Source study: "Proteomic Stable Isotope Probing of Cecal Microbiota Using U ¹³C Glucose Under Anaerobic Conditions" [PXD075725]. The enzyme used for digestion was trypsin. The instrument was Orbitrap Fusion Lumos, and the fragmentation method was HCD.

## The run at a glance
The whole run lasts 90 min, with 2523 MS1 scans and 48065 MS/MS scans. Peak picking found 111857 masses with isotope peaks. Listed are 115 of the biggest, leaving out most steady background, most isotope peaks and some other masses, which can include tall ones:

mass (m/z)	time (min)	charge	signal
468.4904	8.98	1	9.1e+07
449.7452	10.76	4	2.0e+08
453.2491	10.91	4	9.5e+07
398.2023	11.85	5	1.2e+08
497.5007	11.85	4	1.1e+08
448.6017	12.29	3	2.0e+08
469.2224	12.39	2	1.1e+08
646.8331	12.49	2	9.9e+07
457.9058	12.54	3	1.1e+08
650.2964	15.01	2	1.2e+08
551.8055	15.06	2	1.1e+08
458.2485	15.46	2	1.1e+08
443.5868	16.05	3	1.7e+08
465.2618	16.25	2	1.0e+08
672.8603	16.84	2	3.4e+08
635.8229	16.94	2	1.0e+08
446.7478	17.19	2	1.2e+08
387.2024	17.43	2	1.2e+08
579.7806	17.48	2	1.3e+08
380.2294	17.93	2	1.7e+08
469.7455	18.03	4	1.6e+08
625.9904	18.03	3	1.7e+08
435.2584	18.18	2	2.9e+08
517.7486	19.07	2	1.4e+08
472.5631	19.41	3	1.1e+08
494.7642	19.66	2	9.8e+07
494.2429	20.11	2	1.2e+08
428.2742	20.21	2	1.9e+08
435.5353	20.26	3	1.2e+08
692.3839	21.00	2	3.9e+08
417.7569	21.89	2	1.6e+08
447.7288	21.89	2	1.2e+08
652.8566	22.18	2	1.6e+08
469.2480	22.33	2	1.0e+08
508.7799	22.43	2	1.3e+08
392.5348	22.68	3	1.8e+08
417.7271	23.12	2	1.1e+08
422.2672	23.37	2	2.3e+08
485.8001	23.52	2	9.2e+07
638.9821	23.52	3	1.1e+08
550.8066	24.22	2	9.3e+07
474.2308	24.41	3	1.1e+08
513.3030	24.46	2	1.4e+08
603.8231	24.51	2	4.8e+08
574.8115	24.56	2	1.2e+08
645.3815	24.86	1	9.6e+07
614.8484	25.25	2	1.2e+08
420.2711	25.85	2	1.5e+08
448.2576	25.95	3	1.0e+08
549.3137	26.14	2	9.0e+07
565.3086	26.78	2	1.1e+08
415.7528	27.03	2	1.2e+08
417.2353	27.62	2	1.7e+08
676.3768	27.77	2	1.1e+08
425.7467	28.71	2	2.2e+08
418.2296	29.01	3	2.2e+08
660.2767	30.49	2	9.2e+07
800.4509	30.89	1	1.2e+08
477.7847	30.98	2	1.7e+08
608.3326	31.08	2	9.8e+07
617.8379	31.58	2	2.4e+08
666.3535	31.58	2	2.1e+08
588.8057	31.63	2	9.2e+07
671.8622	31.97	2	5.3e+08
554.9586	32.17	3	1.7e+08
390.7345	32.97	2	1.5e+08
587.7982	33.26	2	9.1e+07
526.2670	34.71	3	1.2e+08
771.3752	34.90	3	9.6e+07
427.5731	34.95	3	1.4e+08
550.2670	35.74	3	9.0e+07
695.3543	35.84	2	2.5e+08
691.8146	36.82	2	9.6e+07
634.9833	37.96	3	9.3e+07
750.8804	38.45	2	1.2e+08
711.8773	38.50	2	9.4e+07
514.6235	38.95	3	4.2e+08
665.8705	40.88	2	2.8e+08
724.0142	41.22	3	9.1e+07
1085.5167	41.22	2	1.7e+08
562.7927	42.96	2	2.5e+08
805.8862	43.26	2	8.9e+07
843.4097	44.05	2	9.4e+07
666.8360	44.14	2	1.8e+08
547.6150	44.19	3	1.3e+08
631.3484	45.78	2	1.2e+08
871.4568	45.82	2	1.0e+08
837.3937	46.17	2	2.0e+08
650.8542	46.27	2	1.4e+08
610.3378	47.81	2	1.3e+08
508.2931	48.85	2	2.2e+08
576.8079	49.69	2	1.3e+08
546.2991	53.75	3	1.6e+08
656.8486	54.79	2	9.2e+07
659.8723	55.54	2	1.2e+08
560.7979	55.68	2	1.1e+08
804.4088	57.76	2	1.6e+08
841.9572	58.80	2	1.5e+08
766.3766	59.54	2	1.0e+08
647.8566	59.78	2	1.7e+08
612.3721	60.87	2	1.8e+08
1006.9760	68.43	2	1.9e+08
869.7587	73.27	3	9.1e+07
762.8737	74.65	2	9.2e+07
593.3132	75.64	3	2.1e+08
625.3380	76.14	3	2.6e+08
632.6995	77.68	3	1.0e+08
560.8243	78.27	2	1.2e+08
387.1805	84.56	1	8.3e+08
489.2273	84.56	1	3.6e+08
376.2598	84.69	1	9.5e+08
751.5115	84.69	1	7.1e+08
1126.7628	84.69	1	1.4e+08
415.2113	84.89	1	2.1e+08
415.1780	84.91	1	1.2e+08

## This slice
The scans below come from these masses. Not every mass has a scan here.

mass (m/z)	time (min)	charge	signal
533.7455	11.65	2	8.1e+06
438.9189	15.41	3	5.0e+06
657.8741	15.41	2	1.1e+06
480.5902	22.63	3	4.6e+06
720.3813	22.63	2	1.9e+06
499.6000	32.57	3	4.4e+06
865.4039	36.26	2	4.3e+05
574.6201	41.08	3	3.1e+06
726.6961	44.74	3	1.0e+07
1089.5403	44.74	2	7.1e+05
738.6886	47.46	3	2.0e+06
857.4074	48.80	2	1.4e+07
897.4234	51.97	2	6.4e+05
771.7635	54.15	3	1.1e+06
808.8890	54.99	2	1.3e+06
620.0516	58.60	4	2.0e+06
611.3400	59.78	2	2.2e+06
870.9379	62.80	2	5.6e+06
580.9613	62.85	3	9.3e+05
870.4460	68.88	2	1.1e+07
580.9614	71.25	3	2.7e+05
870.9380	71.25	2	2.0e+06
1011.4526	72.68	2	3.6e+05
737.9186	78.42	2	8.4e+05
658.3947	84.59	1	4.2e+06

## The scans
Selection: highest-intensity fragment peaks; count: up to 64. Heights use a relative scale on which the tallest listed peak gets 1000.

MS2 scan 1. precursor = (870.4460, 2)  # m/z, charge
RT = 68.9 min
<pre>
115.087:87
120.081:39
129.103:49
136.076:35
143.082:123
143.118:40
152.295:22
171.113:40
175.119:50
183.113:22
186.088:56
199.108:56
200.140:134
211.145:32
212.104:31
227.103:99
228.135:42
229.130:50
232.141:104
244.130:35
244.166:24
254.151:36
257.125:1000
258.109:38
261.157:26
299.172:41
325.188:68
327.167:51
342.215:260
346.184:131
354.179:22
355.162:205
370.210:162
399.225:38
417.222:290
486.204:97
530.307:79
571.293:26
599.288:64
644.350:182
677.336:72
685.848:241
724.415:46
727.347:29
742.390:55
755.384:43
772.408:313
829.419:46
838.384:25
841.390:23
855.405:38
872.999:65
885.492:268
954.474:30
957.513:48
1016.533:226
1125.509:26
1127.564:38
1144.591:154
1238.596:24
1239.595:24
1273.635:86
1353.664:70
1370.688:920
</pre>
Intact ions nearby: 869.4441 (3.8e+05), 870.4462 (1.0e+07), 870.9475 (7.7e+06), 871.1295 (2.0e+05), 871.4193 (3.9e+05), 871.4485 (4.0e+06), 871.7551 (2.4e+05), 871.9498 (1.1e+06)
Fragment assignments:
y1 +R 175.119
y2 +G 232.141
y3 +N 346.184
y4 +A 417.222
y5 +I 530.307
y6 +N 644.350
y7 +Q 772.408
y8 +I 885.492
y9 +M 1016.533
y10 +Q 1144.591
y11 +E 1273.635
y12 +P 1370.688
y12++ 685.848
y13++ +L 742.390
b2 +AA 143.082
b3 +N 257.125
b4 +L 370.210
b8 855.405
y7-NH3 755.384
y10-NH3 1127.564
y12-NH3 1353.664
y12-NH3++ 677.336
b8-NH3 838.384
a2 115.087
a3 229.130
a4 342.215
int AN 186.088
int PE-CO 199.108
int NL-CO 200.140
int LP 211.145
int PE 227.103
int NL 228.135
int EQ 258.109
int ANL 299.172
int NLP 325.188
int PEQ 355.162
int PEQM 486.204
int PEQMI 599.288
int PEQMIQ 727.347
Possible identities:
  AANLPEQMIQNIANGR | 99%

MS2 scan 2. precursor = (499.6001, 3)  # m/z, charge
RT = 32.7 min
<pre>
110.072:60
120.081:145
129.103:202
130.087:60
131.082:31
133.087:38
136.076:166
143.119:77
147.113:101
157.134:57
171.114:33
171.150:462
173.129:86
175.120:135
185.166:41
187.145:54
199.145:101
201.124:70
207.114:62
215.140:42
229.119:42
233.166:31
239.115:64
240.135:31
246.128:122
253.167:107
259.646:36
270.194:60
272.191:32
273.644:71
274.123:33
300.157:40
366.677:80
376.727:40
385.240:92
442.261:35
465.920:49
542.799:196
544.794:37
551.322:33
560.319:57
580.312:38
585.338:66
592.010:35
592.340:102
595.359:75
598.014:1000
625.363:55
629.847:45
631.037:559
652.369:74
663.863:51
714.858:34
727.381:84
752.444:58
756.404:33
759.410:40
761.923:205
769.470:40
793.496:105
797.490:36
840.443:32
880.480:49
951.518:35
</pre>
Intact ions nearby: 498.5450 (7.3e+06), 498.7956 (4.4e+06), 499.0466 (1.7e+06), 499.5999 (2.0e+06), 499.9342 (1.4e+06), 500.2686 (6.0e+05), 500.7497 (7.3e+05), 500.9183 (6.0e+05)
Fragment assignments:
y1 +K 147.113
y5 551.322
y6 +T 652.369
y8 +DI 880.480
y9 +A 951.518
y10++ +H 544.794
y12++ +GI 629.847
y13+++ +H 465.920
b2 +TH 239.115
b5++ +GIH 273.644
b7++ +AD 366.677
y1-H2O 129.103
y1-NH3 130.087
b6-H2O++ 300.157
immonium H 110.072
immonium F 120.081
Possible identities:
  THGIHADITSFGLK | 90%

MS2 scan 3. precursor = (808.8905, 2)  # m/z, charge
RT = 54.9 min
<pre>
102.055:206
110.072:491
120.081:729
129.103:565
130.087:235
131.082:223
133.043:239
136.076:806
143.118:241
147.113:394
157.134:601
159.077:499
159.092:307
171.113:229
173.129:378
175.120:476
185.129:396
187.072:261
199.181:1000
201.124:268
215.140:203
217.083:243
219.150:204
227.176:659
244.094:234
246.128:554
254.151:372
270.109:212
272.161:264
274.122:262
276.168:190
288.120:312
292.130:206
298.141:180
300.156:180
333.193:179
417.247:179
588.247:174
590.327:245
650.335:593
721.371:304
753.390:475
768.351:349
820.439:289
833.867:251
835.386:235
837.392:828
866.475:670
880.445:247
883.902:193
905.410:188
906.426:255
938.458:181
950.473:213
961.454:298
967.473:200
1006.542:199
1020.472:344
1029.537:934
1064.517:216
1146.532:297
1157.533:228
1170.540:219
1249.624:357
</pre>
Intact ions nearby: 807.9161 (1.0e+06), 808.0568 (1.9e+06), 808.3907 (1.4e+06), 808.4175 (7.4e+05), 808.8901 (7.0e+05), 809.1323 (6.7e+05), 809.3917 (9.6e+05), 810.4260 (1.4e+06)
Fragment assignments:
y1 +R 175.120
y2 +T 276.168
y5 +NSL 590.327
y6 +Y 753.390
y7 +L 866.475
y8 +Y 1029.537
b5 588.247
immonium Y 136.076
Possible identities:
  MDNNLYLYNSLTR | 99%

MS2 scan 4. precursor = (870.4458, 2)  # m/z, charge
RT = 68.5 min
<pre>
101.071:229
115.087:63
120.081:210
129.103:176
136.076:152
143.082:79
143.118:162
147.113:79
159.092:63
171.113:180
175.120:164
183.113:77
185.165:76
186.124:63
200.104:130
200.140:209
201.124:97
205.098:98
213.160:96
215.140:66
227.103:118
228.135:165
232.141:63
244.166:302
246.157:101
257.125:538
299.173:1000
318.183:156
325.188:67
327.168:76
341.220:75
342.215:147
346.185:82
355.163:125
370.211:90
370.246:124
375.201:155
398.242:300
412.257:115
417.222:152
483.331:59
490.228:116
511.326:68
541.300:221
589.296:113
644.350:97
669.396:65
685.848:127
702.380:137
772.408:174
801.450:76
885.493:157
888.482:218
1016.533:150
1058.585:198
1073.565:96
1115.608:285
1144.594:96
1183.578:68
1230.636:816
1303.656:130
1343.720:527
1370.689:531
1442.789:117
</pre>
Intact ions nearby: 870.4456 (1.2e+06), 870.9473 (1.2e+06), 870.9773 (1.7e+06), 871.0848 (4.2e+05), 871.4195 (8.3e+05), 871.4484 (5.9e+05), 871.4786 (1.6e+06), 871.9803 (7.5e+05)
The same precursor as scan 1 and at about the same time. The peaks in common include that scan's y4, y6, y7, y8, y9, y10, y12 and y12++.
Fragment assignments:
y1 +R 175.120
y2 +G 232.141
y3 +N 346.185
y4 +A 417.222
y6 +NI 644.350
y7 +Q 772.408
y8 +I 885.493
y9 +M 1016.533
y10 +Q 1144.594
y12 +PE 1370.689
y12++ 685.848
b2 +AA 143.082
b3 +N 257.125
b4 +L 370.211
a2 115.087
a4 342.215
int ANL 299.173
int NLP 325.188
int PEQ 355.163
immonium Q 101.071
Possible identities:
  AANLPEQMIQNIANGR | 99%
Likely also present: FGIMAVNDESMITEFQEKPAEPK [z=3] - y1 147.113, b2 205.098, y2 244.166, b3 318.183, y5 541.300, y6 669.396, y9 1073.565, y11 1303.656

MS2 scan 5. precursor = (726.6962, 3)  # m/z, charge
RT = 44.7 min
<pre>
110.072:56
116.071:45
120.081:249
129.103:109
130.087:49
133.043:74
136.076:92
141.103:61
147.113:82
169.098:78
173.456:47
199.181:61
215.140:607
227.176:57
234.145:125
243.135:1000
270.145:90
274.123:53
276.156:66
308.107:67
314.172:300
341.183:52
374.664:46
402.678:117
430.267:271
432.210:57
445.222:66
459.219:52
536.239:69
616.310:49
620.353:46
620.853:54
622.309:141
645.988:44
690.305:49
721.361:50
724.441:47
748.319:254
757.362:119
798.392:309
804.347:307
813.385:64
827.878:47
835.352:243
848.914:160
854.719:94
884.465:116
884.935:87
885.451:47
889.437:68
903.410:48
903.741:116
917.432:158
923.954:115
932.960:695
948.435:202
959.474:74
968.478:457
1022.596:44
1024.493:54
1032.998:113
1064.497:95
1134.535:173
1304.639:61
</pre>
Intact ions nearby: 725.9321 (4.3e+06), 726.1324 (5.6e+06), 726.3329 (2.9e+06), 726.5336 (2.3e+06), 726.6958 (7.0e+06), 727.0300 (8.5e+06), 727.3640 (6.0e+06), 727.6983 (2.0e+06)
Fragment assignments:
y1 +K 147.113
y2 +E 276.156
y4 +ME 536.239
y6 +PD 748.319
y6++ 374.664
y7 +S 835.352
y8 +L 948.435
y10 +SV 1134.535
y12 +GI 1304.639
y13++ +H 721.361
y15++ +PG 798.392
y16++ +T 848.914
y18++ +PA 932.960
y18+++ 622.309
y19++ +A 968.478
y19+++ 645.988
y20++ +E 1032.998
b2 +IE 243.135
b3 +A 314.172
y1-H2O 129.103
y1-NH3 130.087
y18-H2O++ 923.954
y19-H2O++ 959.474
y20-NH3++ 1024.493
a2 215.140
int AP-CO 141.103
int AP 169.098
int PAT 270.145
int APAT 341.183
immonium H 110.072
Possible identities:
  IEAPATPGHGISVLSPDMEEK | 99%
Likely also present: C(+57.02)FRPENIFC(+57.02)MPDHNTPTHDQDKPIEDPVSK [z=5] - y2 234.145, b2 308.107, y4 430.267, b5 690.305, b6 804.347, b7 917.432, b8 1064.497

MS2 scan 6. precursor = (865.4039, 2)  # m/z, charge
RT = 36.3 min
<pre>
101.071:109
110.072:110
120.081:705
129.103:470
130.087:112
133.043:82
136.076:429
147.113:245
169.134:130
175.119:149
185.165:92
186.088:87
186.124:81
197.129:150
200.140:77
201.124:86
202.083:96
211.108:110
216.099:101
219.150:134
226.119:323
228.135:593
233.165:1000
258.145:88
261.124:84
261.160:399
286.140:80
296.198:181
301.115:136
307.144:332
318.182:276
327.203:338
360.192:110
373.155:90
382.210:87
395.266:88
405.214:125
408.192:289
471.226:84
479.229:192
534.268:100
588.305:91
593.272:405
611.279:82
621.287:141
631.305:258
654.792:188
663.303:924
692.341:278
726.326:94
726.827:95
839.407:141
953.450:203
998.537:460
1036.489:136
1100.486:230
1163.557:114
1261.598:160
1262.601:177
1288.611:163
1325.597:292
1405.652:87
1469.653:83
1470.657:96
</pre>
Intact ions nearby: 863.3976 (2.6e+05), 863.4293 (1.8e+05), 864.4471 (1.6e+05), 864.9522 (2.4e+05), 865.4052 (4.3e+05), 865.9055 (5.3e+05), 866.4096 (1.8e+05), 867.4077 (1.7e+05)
Fragment assignments:
y1 +K 147.113
y2 +C(+57.02) 307.144
y3 +T 408.192
y4 +A 479.229
y5 +N 593.272
y6 +V 692.341
y7 +F 839.407
y8 +N 953.450
y9 +M(+15.99) 1100.486
y11 +PQ 1325.597
y11++ 663.303
y13 +GS 1469.653
b2 +FI 261.160
b3 +G 318.182
b4 +S 405.214
y1-H2O 129.103
y1-NH3 130.087
y9-CH4SO 1036.489
y11-CH4SO 1261.598
y11-CH4SO++ 631.305
y11-NH3++ 654.792
y13-H2O++ 726.326
b13-H2O 1405.652
a2 233.165
int NA 186.088
int PQ 226.119
int IGS 258.145
int PQM(+15.99) 373.155
immonium Q 101.071
immonium F 120.081
immonium C(cam) 133.043
y13-H2O++ isotope 726.827
y11-CH4SO isotope 1262.601
y13 isotope 1470.657
Possible identities:
  FIGSPQM(+15.99)NFVNATC(+57.02)K | 99%

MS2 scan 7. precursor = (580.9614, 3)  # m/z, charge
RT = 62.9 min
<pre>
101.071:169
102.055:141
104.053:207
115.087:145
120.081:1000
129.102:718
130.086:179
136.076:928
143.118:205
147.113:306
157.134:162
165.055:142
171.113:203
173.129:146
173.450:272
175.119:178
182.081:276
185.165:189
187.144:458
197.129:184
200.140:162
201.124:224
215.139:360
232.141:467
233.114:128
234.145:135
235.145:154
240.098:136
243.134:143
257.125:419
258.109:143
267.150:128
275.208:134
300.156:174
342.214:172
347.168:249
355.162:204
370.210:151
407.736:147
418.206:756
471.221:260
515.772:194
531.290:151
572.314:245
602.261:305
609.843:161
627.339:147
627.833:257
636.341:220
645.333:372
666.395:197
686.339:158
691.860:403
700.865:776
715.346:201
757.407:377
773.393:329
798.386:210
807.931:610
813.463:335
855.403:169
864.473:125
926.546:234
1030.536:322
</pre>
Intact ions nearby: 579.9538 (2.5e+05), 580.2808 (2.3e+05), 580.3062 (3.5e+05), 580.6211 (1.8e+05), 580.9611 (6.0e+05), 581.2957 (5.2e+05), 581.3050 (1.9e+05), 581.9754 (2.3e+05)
Relative to scan 1, this peptide measures about 0.98 Da heavier. Recurring here: that scan's b3, b4, b8, y1 and y2. Moved by the same mass: that scan's y3 to 347.168, y4 to 418.206, y5 to 531.290, y6 to 645.333, y7 to 773.393.
Fragment assignments:
y1 +R 175.119
y2 +G 232.141
y3 +N(+0.98) 347.168
y4 +A 418.206
y5 +I 531.290
y6 +N 645.333
y7 +Q 773.393
y12++ 686.339
b3 +AAN 257.125
b4 +L 370.210
b8 855.403
b3-NH3 240.098
a2 115.087
a4 342.214
int IAN(+0.98) 300.156
int PEQ 355.162
immonium Q 101.071
immonium E 102.055
immonium M 104.053
Possible identities:
  AANLPEQMIQNIAN(+0.98)GR | 99%

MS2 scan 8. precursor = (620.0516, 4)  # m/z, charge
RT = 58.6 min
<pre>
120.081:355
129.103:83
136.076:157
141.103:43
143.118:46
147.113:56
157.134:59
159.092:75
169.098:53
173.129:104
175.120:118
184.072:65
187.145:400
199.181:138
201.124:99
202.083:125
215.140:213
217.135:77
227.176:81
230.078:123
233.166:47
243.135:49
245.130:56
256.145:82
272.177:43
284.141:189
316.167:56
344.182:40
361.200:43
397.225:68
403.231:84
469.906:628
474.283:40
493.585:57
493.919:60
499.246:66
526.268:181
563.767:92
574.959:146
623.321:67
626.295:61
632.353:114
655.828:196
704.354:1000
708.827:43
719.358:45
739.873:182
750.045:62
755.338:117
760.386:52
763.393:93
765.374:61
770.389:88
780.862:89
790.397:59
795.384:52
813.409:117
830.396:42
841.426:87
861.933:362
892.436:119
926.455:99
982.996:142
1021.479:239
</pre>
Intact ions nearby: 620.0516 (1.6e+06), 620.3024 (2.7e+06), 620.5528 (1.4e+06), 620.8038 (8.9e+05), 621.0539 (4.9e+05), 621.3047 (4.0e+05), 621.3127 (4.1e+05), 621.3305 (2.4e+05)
Fragment assignments:
y1 +R 175.120
y3 +VE 403.231
y8++ 499.246
y9++ +E 563.767
y11++ +AI 655.828
y12++ +P 704.354
y12+++ 469.906
y13++ +A 739.873
y13+++ 493.585
y14++ +F 813.409
y15++ +P 861.933
y15+++ 574.959
y16++ +E 926.455
y17++ +L 982.996
y19+++ +PW 750.045
b2 +ND 230.078
b5 +PWL 626.295
b6 +E 755.338
a2 202.083
int AP-CO 141.103
int AP 169.098
int LE-CO 215.140
int PF-CO 217.135
int LE 243.135
int PF 245.130
int PW-CO 256.145
int PW 284.141
int PFA 316.167
int PWL 397.225
int PWLE 526.268
int PWLEP 623.321
int PWLEPF 770.389
immonium F 120.081
immonium W 159.092
y13+++ isotope 493.919
Possible identities:
  NDPWLEPFAPAIEGRHEDVER | 99%

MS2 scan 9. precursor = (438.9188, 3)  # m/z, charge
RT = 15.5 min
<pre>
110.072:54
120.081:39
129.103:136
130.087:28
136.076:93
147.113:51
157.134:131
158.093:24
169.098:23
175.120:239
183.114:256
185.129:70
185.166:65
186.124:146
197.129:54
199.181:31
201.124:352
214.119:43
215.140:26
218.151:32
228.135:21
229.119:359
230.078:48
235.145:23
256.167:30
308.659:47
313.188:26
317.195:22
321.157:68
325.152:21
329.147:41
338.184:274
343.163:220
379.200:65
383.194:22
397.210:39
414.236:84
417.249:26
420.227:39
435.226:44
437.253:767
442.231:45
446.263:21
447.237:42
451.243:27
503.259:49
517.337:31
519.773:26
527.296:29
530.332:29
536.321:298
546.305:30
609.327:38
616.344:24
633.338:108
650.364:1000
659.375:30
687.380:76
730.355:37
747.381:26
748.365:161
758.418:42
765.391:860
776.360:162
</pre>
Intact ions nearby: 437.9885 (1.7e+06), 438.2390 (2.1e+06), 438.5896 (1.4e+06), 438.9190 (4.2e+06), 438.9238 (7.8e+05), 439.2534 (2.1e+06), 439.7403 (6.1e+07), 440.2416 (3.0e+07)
Fragment assignments:
y1 +K 147.113
y2 +A 218.151
y4 +EV 446.263
y5 +Y 609.327
y1-H2O 129.103
y1-NH3 130.087
y2-NH3 201.124
immonium H 110.072
immonium Y 136.076
Possible identities:
  IKHDVLYEVAK | 90%

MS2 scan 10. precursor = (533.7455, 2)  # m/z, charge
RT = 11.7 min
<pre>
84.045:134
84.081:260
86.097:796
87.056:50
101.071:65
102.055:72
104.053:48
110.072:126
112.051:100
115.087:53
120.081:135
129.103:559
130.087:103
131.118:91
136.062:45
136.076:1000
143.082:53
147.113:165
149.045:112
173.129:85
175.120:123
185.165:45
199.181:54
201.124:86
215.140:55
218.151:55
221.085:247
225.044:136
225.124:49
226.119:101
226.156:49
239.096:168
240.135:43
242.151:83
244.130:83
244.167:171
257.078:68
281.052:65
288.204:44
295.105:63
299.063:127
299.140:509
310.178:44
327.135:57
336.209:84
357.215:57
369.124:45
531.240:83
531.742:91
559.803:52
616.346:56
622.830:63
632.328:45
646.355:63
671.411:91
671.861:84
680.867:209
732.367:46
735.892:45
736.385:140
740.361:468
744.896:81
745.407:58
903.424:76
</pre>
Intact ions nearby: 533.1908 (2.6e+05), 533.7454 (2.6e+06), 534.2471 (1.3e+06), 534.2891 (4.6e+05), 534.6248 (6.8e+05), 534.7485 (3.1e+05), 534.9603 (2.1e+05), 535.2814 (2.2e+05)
Fragment assignments:
y1 +K 147.113
y2 +Y 310.178
y8 740.361
y9 +Y 903.424
b2 +YY 327.135
y1-H2O 129.103
y1-NH3 130.087
a2 299.140
immonium K-NH3 84.081
immonium Y 136.076
Possible identities:
  YYGGGSTAYK | 90%

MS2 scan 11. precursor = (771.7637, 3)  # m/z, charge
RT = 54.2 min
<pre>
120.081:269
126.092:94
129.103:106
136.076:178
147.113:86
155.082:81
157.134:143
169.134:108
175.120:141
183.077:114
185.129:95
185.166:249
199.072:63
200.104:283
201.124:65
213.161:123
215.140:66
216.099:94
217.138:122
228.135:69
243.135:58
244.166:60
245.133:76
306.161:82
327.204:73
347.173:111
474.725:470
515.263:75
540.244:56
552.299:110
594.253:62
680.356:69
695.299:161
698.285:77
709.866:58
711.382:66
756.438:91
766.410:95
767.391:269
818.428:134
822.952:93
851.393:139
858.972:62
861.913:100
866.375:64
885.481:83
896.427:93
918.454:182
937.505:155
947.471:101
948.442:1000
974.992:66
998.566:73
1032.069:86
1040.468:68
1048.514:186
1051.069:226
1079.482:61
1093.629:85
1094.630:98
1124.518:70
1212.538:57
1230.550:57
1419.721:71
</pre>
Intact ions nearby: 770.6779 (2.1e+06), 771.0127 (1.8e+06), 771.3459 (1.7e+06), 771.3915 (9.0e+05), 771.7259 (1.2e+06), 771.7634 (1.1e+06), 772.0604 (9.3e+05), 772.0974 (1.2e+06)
Fragment assignments: none
Possible identities: unassigned

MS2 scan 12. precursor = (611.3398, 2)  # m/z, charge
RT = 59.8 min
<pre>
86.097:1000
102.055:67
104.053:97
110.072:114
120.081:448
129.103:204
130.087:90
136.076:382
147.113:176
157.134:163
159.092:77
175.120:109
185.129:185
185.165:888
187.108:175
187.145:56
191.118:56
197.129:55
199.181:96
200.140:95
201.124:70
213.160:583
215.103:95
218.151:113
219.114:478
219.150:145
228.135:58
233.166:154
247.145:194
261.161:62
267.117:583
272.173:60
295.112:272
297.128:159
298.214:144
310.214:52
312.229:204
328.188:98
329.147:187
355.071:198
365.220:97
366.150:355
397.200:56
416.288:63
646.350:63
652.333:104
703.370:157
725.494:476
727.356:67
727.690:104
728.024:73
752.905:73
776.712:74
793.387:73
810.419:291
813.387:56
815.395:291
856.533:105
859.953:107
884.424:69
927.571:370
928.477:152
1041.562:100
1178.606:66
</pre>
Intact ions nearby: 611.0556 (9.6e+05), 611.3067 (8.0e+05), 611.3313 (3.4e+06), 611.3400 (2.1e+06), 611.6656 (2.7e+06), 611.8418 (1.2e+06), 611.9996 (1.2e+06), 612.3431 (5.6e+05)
Fragment assignments:
y1 +K 147.113
y4 +IGV 416.288
y7 +PVI 725.494
y8 +M 856.533
y9 +A 927.571
b2 +YM 295.112
b3 +A 366.150
y1-H2O 129.103
y1-NH3 130.087
a2 267.117
int PVI 310.214
immonium L/I 86.097
immonium M 104.053
immonium Y 136.076
Possible identities:
  YMAMPVIIGVK | 99%

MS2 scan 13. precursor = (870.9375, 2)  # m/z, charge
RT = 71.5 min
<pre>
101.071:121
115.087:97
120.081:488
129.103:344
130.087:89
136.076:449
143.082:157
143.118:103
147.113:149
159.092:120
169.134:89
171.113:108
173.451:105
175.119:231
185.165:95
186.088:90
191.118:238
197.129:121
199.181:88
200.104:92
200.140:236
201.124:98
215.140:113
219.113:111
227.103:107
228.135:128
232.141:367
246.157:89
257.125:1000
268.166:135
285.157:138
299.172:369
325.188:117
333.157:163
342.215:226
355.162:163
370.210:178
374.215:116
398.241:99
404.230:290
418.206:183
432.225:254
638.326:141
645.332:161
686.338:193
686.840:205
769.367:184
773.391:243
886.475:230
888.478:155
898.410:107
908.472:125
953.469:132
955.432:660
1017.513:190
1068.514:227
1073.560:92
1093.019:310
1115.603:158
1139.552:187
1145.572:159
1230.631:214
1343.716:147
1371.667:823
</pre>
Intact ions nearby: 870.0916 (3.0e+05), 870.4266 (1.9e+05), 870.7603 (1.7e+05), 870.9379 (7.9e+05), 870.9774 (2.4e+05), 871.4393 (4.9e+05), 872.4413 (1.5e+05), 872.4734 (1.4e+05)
Same neutral mass as scan 7, at another charge, but 9 min later. Shared peaks include that scan's b3, b4, y1, y2, y4, y6, y7 and y12++.
Fragment assignments:
y1 +R 175.119
y2 +G 232.141
y4 +AN(+0.98) 418.206
y6 +NI 645.332
y7 +Q 773.391
y8 +I 886.475
y9 +M 1017.513
y10 +Q 1145.572
y12 +PE 1371.667
y12++ 686.338
b2 +AA 143.082
b3 +N 257.125
b4 +L 370.210
a2 115.087
a4 342.215
int ANL 299.172
int NLP 325.188
int PEQ 355.162
immonium Q 101.071
y12++ isotope 686.840
Possible identities:
  AANLPEQMIQNIAN(+0.98)GR | 99%

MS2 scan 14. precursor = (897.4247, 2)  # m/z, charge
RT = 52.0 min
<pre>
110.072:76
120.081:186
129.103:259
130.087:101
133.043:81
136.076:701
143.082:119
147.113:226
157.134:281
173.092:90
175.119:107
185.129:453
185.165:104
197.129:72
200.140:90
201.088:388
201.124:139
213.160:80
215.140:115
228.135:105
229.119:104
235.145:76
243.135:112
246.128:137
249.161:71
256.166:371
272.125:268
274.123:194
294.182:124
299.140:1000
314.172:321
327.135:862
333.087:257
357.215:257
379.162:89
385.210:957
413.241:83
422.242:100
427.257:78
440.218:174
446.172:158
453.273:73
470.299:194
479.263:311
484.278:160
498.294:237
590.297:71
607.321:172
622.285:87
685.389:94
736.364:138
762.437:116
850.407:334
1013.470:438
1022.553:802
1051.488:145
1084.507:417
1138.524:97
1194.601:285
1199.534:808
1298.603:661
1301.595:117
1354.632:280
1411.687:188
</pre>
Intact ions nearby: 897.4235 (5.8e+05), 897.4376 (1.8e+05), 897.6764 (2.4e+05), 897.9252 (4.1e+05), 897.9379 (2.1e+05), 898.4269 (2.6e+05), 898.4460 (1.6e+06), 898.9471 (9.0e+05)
Fragment assignments:
y1 +K 147.113
y7 762.437
y9 +PY 1022.553
y11 +GD 1194.601
y12 +C(+57.02) 1354.632
b2 +YY 327.135
b3 +I 440.218
y1-H2O 129.103
y1-NH3 130.087
a2 299.140
int C(+57.02)GD 333.087
int IC(+57.02)GD 446.172
immonium C(cam) 133.043
immonium Y 136.076
Possible identities:
  YYIC(+57.02)GDPYSNSTLLK | 90%

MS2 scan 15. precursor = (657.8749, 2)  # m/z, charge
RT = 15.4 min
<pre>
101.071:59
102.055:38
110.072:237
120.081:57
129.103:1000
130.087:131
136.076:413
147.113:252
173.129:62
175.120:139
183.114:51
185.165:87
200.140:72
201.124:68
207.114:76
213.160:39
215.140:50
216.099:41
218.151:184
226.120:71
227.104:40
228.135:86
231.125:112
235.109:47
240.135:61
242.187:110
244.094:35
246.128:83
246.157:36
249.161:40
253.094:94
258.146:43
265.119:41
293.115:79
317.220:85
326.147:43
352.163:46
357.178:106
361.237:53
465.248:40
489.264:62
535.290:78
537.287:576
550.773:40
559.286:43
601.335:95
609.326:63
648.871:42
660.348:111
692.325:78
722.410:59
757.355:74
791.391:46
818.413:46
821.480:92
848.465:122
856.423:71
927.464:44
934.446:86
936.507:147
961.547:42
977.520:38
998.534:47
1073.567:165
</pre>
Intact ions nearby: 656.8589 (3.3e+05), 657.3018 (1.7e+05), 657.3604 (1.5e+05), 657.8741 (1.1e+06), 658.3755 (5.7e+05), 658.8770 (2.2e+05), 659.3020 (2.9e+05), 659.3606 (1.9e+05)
Same neutral mass as scan 9, in a different charge state and at about the same time. The peaks in common include scan 9's y1, y2 and y5.
Fragment assignments:
y1 +K 147.113
y2 +A 218.151
y3 +V 317.220
y5 +YE 609.326
y6 +L 722.410
y7 +V 821.480
y8 +D 936.507
y9 +H 1073.567
y9++ 537.287
y10++ +K 601.335
b2 +IK 242.187
b8 998.534
y1-H2O 129.103
y1-NH3 130.087
y2-H2O 200.140
y2-NH3 201.124
b3-H2O 361.237
p-H2O++ 648.871
int VL-CO 185.165
int VL 213.160
int HD 253.094
int YE-CO 265.119
int YE 293.115
int HDV 352.163
int HDVL 465.248
immonium E 102.055
immonium H 110.072
immonium Y 136.076
Possible identities:
  IKHDVLYEVAK | 99%

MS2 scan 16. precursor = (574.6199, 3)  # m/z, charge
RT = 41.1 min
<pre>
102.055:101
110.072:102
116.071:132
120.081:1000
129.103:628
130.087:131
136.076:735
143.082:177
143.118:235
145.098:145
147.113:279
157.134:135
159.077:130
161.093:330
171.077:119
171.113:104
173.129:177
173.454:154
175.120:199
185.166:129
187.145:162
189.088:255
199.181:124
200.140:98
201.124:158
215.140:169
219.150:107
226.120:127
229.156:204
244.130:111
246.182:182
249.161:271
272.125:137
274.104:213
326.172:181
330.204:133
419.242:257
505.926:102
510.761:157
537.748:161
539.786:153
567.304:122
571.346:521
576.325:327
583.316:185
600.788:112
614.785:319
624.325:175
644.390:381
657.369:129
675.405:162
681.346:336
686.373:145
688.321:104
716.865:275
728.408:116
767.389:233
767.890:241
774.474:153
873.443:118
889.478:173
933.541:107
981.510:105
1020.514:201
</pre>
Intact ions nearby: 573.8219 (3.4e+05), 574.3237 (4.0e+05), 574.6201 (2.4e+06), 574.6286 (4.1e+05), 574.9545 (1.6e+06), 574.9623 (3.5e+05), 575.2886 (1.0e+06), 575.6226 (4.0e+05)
Fragment assignments:
y1 +R 175.120
y3 +PF 419.242
y5 +PK 644.390
y7 +NM 889.478
y8 +M 1020.514
y8++ 510.761
y9++ +I 567.304
y10++ +N 624.325
y11++ +N 681.346
y12++ +A 716.865
y13++ +T 767.389
b2 +TS 189.088
b2-H2O 171.077
b3-H2O 272.125
a2 161.093
immonium F 120.081
y13++ isotope 767.890
Possible identities:
  TSTANNIMNMPKPFR | 99%

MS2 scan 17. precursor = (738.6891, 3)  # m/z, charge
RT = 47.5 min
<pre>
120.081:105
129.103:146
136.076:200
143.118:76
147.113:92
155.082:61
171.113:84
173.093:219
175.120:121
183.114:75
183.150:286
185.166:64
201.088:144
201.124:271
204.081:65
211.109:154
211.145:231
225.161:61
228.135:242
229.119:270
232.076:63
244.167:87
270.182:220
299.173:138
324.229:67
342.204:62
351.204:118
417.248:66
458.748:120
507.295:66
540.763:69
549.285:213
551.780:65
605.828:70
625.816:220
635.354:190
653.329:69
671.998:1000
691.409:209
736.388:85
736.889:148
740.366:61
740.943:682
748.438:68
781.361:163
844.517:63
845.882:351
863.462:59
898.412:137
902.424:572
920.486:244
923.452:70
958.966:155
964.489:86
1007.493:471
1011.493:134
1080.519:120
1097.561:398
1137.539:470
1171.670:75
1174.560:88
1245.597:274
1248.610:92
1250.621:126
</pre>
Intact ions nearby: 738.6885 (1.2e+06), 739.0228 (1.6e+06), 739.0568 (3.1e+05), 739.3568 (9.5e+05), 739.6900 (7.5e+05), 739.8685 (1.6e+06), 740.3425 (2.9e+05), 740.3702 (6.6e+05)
Fragment assignments:
y1 +R 175.120
y3 +IE 417.248
y7++ 458.748
y9++ +AD 551.780
y13++ 781.361
y14++ +E 845.882
y15++ +L 902.424
y16++ +L 958.966
y17++ +P 1007.493
y17+++ 671.998
b2 +AE 201.088
a2 173.093
int PLL 324.229
int LDI 342.204
Possible identities:
  AEPLLENTEDADDRLDIER | 99%

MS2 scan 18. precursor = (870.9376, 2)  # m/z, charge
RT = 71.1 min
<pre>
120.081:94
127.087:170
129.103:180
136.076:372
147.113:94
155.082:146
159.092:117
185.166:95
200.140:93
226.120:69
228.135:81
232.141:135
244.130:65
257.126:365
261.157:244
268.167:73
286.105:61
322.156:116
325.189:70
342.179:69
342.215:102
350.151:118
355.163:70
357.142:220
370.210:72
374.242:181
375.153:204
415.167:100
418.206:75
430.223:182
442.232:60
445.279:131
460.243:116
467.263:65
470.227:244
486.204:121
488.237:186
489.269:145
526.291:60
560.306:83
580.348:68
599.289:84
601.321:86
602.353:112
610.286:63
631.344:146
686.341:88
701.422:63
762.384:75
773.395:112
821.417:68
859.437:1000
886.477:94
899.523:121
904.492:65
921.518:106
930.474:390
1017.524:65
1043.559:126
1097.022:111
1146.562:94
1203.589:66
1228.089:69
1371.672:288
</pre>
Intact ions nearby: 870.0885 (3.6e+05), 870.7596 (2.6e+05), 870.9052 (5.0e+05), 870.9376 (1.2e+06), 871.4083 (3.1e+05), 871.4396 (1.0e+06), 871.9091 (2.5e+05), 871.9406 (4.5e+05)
The same precursor as scan 13 and at about the same time. Shared peaks include scan 13's b4, y2, y4, y7, y8, y9, y12 and y12++.
Fragment assignments:
y2 +GR 232.141
y4 +AN(+0.98) 418.206
y7 +QNI 773.395
y8 +I 886.477
y9 +M 1017.524
y12 +PEQ 1371.672
y12++ 686.341
b3 +AAN 257.126
b4 +L 370.210
b5 +P 467.263
a4 342.215
Possible identities:
  AANLPEQMIQNIAN(+0.98)GR | 95%

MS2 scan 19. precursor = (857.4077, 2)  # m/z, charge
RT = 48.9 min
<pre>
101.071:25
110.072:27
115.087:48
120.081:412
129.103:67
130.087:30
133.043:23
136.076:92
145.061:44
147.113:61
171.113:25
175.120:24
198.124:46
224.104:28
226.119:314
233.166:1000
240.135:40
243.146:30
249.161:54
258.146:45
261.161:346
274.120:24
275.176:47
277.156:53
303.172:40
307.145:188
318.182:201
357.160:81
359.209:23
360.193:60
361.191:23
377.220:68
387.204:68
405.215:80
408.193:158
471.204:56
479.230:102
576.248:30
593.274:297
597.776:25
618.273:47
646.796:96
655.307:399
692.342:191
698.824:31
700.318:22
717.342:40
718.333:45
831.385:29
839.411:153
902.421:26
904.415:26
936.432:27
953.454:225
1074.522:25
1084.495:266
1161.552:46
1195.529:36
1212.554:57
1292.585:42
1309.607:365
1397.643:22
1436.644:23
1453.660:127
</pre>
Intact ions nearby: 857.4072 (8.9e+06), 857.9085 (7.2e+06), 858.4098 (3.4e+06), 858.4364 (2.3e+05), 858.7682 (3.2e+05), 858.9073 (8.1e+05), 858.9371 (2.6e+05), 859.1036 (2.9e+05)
Relative to scan 6, the neutral mass is about 15.99 Da lighter. Recurring here: scan 6's y1, y2, y3, y4, y5, y6, y7 and y8. Shifted by that mass, divided by the ion's charge: scan 6's y9 to 1084.495, y11 to 1309.607, y11++ to 655.307, y13 to 1453.660.
Fragment assignments:
y1 +K 147.113
y2 +C(+57.02) 307.145
y3 +T 408.193
y4 +A 479.230
y5 +N 593.274
y6 +V 692.342
y7 +F 839.411
y8 +N 953.454
y9 +M 1084.495
y10 +Q 1212.554
y11 +P 1309.607
y11++ 655.307
y12++ +S 698.824
y13 +G 1453.660
b2 +FI 261.161
b3 +G 318.182
b4 +S 405.215
y1-H2O 129.103
y1-NH3 130.087
y5-NH3 576.248
y8-NH3 936.432
y10-NH3 1195.529
y10-H2O++ 597.776
y11-NH3 1292.585
y11-NH3++ 646.796
y13-NH3 1436.644
y13-H2O++ 718.333
b4-H2O 387.204
a2 233.166
a4 377.220
int GS 145.061
int IG 171.113
int PQ-CO 198.124
int PQ 226.119
int IGS-H2O 240.135
int IGS 258.146
int PQM 357.160
int NFV 361.191
int PQMN 471.204
int PQMNF 618.273
int PQMNFV 717.342
immonium Q 101.071
immonium F 120.081
immonium C(cam) 133.043
Possible identities:
  FIGSPQMNFVNATC(+57.02)K | 99%

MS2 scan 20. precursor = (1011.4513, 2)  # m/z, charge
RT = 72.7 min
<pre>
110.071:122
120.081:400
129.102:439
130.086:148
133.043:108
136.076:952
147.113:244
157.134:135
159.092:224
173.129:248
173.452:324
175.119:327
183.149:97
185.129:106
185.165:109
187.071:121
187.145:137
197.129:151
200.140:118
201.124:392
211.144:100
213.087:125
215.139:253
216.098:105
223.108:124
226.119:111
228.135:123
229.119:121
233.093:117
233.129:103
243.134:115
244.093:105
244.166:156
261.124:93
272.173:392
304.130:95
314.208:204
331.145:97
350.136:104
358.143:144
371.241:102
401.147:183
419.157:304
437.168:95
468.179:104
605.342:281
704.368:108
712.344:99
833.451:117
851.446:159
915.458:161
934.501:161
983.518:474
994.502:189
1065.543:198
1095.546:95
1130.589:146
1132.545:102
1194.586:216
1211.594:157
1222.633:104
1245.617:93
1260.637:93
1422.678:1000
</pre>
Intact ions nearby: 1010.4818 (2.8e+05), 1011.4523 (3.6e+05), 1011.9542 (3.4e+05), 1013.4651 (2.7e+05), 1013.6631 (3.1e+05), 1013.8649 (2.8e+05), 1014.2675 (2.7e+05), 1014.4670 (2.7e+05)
Fragment assignments:
y1 +R 175.119
y2 +P 272.173
y3 +V 371.241
y5 +YA 605.342
y7 +LD 833.451
y8 +T 934.501
y9 +M 1065.543
y10 +E 1194.586
y12 +PM 1422.678
b2 +EG 187.071
b3 +Y 350.136
b4 +S 437.168
b4-H2O 419.157
int PME 358.143
immonium Y 136.076
Possible identities:
  EGYSYPMEMTLDYAVPR | 99%

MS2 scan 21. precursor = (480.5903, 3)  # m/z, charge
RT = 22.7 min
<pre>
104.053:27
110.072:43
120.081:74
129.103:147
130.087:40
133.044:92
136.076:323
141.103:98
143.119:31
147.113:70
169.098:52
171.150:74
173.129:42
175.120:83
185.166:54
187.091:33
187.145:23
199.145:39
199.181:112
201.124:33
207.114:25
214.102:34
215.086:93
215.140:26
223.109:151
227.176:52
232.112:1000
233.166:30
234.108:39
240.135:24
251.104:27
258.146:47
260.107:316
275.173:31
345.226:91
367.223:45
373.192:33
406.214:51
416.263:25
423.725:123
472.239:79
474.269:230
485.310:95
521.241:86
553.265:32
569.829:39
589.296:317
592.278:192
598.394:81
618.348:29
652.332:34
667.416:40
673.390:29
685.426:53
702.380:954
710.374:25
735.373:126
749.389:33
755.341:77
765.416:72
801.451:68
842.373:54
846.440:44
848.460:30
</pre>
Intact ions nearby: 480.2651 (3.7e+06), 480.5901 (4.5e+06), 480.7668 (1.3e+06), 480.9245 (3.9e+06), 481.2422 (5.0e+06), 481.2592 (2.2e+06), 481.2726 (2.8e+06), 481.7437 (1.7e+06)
Fragment assignments:
y1 +K 147.113
y2 +Q 275.173
y3 +M 406.214
y4 +D 521.241
y5 +A 592.278
y6 +Y 755.341
y7 +S 842.373
b5 485.310
b6 +L 598.394
b7 +S 685.426
y1-H2O 129.103
y1-NH3 130.087
y2-NH3 258.146
b7-H2O 667.416
immonium M 104.053
immonium Y 136.076
Possible identities:
  KVVTGLSYADMQK | 99%

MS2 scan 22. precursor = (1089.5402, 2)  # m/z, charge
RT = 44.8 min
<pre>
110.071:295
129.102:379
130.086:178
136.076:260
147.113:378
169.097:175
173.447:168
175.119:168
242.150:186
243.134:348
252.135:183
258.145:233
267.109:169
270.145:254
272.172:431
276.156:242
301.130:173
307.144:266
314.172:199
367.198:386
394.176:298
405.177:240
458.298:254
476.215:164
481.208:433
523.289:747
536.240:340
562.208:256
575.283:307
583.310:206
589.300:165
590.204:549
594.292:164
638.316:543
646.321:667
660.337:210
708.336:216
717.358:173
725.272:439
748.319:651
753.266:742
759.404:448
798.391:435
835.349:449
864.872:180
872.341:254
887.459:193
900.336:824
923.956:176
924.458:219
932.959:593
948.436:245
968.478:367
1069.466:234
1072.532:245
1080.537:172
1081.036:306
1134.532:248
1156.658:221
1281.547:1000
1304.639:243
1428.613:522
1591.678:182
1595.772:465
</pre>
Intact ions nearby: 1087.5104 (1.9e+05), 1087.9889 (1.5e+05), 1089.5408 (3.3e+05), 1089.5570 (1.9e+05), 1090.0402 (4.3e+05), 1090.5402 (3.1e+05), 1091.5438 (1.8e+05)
The same neutral mass as scan 5, in a different charge state and at about the same time. Recurring here: scan 5's y6, y7, y8, y10, y12, y15++, y18++ and y19++.
Fragment assignments:
y1 +K 147.113
y2 +E 276.156
y4 +ME 536.240
y6 +PD 748.319
y7 +S 835.349
y8 +L 948.436
y10 +SV 1134.532
y12 +GI 1304.639
y15 +PGH 1595.772
y15++ 798.391
y18++ +PAT 932.959
y19++ +A 968.478
b2 +IE 243.134
b3 +A 314.172
b6 +PAT 583.310
y1-H2O 129.102
y1-NH3 130.086
y2-H2O 258.145
y18-H2O++ 923.956
p-H2O++ 1080.537
p-NH3++ 1081.036
int PAT-H2O 252.135
int PAT 270.145
int PATP 367.198
immonium H 110.071
y18-H2O++ isotope 924.458
Possible identities:
  IEAPATPGHGISVLSPDMEEK | 99%

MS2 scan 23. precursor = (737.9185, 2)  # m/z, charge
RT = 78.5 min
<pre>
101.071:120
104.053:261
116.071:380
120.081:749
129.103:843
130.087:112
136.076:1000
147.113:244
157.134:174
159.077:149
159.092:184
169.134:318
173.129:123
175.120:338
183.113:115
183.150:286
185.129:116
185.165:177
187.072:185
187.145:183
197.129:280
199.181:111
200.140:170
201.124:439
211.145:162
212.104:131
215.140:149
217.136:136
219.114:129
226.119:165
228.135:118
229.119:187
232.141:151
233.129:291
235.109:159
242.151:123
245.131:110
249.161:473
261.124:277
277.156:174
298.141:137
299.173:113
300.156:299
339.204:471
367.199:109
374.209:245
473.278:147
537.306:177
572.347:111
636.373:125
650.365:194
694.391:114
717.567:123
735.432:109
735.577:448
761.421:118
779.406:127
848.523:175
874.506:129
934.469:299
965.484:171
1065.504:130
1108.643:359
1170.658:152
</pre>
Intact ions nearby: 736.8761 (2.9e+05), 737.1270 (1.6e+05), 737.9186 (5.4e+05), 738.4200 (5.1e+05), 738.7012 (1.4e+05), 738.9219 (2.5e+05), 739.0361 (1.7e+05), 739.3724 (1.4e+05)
Fragment assignments:
y1 +K 147.113
y4 +YLN 537.306
y5 +V 636.373
y6 +V 735.432
y7 +I 848.523
y9 +PY 1108.643
b4 367.199
y1-H2O 129.103
y1-NH3 130.087
a2 183.113
a4 339.204
immonium Q 101.071
immonium Y 136.076
Possible identities:
  (-17.03)-QVGVPYIVVYLNK | 99%

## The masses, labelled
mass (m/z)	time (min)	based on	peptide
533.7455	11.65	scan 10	YYGGGSTAYK
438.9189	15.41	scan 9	IKHDVLYEVAK
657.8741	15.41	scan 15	IKHDVLYEVAK
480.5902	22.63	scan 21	KVVTGLSYADMQK
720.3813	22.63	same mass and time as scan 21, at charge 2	KVVTGLSYADMQK
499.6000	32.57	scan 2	THGIHADITSFGLK
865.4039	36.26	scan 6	FIGSPQM(+15.99)NFVNATC(+57.02)K
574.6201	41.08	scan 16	TSTANNIMNMPKPFR
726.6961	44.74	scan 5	IEAPATPGHGISVLSPDMEEK
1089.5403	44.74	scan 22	IEAPATPGHGISVLSPDMEEK
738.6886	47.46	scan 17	AEPLLENTEDADDRLDIER
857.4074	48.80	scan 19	FIGSPQMNFVNATC(+57.02)K
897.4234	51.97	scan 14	YYIC(+57.02)GDPYSNSTLLK
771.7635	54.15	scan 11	unknown
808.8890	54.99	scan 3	MDNNLYLYNSLTR
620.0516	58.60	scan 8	NDPWLEPFAPAIEGRHEDVER
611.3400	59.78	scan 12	YMAMPVIIGVK
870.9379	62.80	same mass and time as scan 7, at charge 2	AANLPEQMIQNIAN(+0.98)GR
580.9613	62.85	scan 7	AANLPEQMIQNIAN(+0.98)GR
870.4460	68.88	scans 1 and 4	AANLPEQMIQNIANGR
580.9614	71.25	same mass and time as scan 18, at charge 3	AANLPEQMIQNIAN(+0.98)GR
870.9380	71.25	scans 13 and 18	AANLPEQMIQNIAN(+0.98)GR
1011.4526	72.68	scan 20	EGYSYPMEMTLDYAVPR
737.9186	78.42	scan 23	(-17.03)-QVGVPYIVVYLNK
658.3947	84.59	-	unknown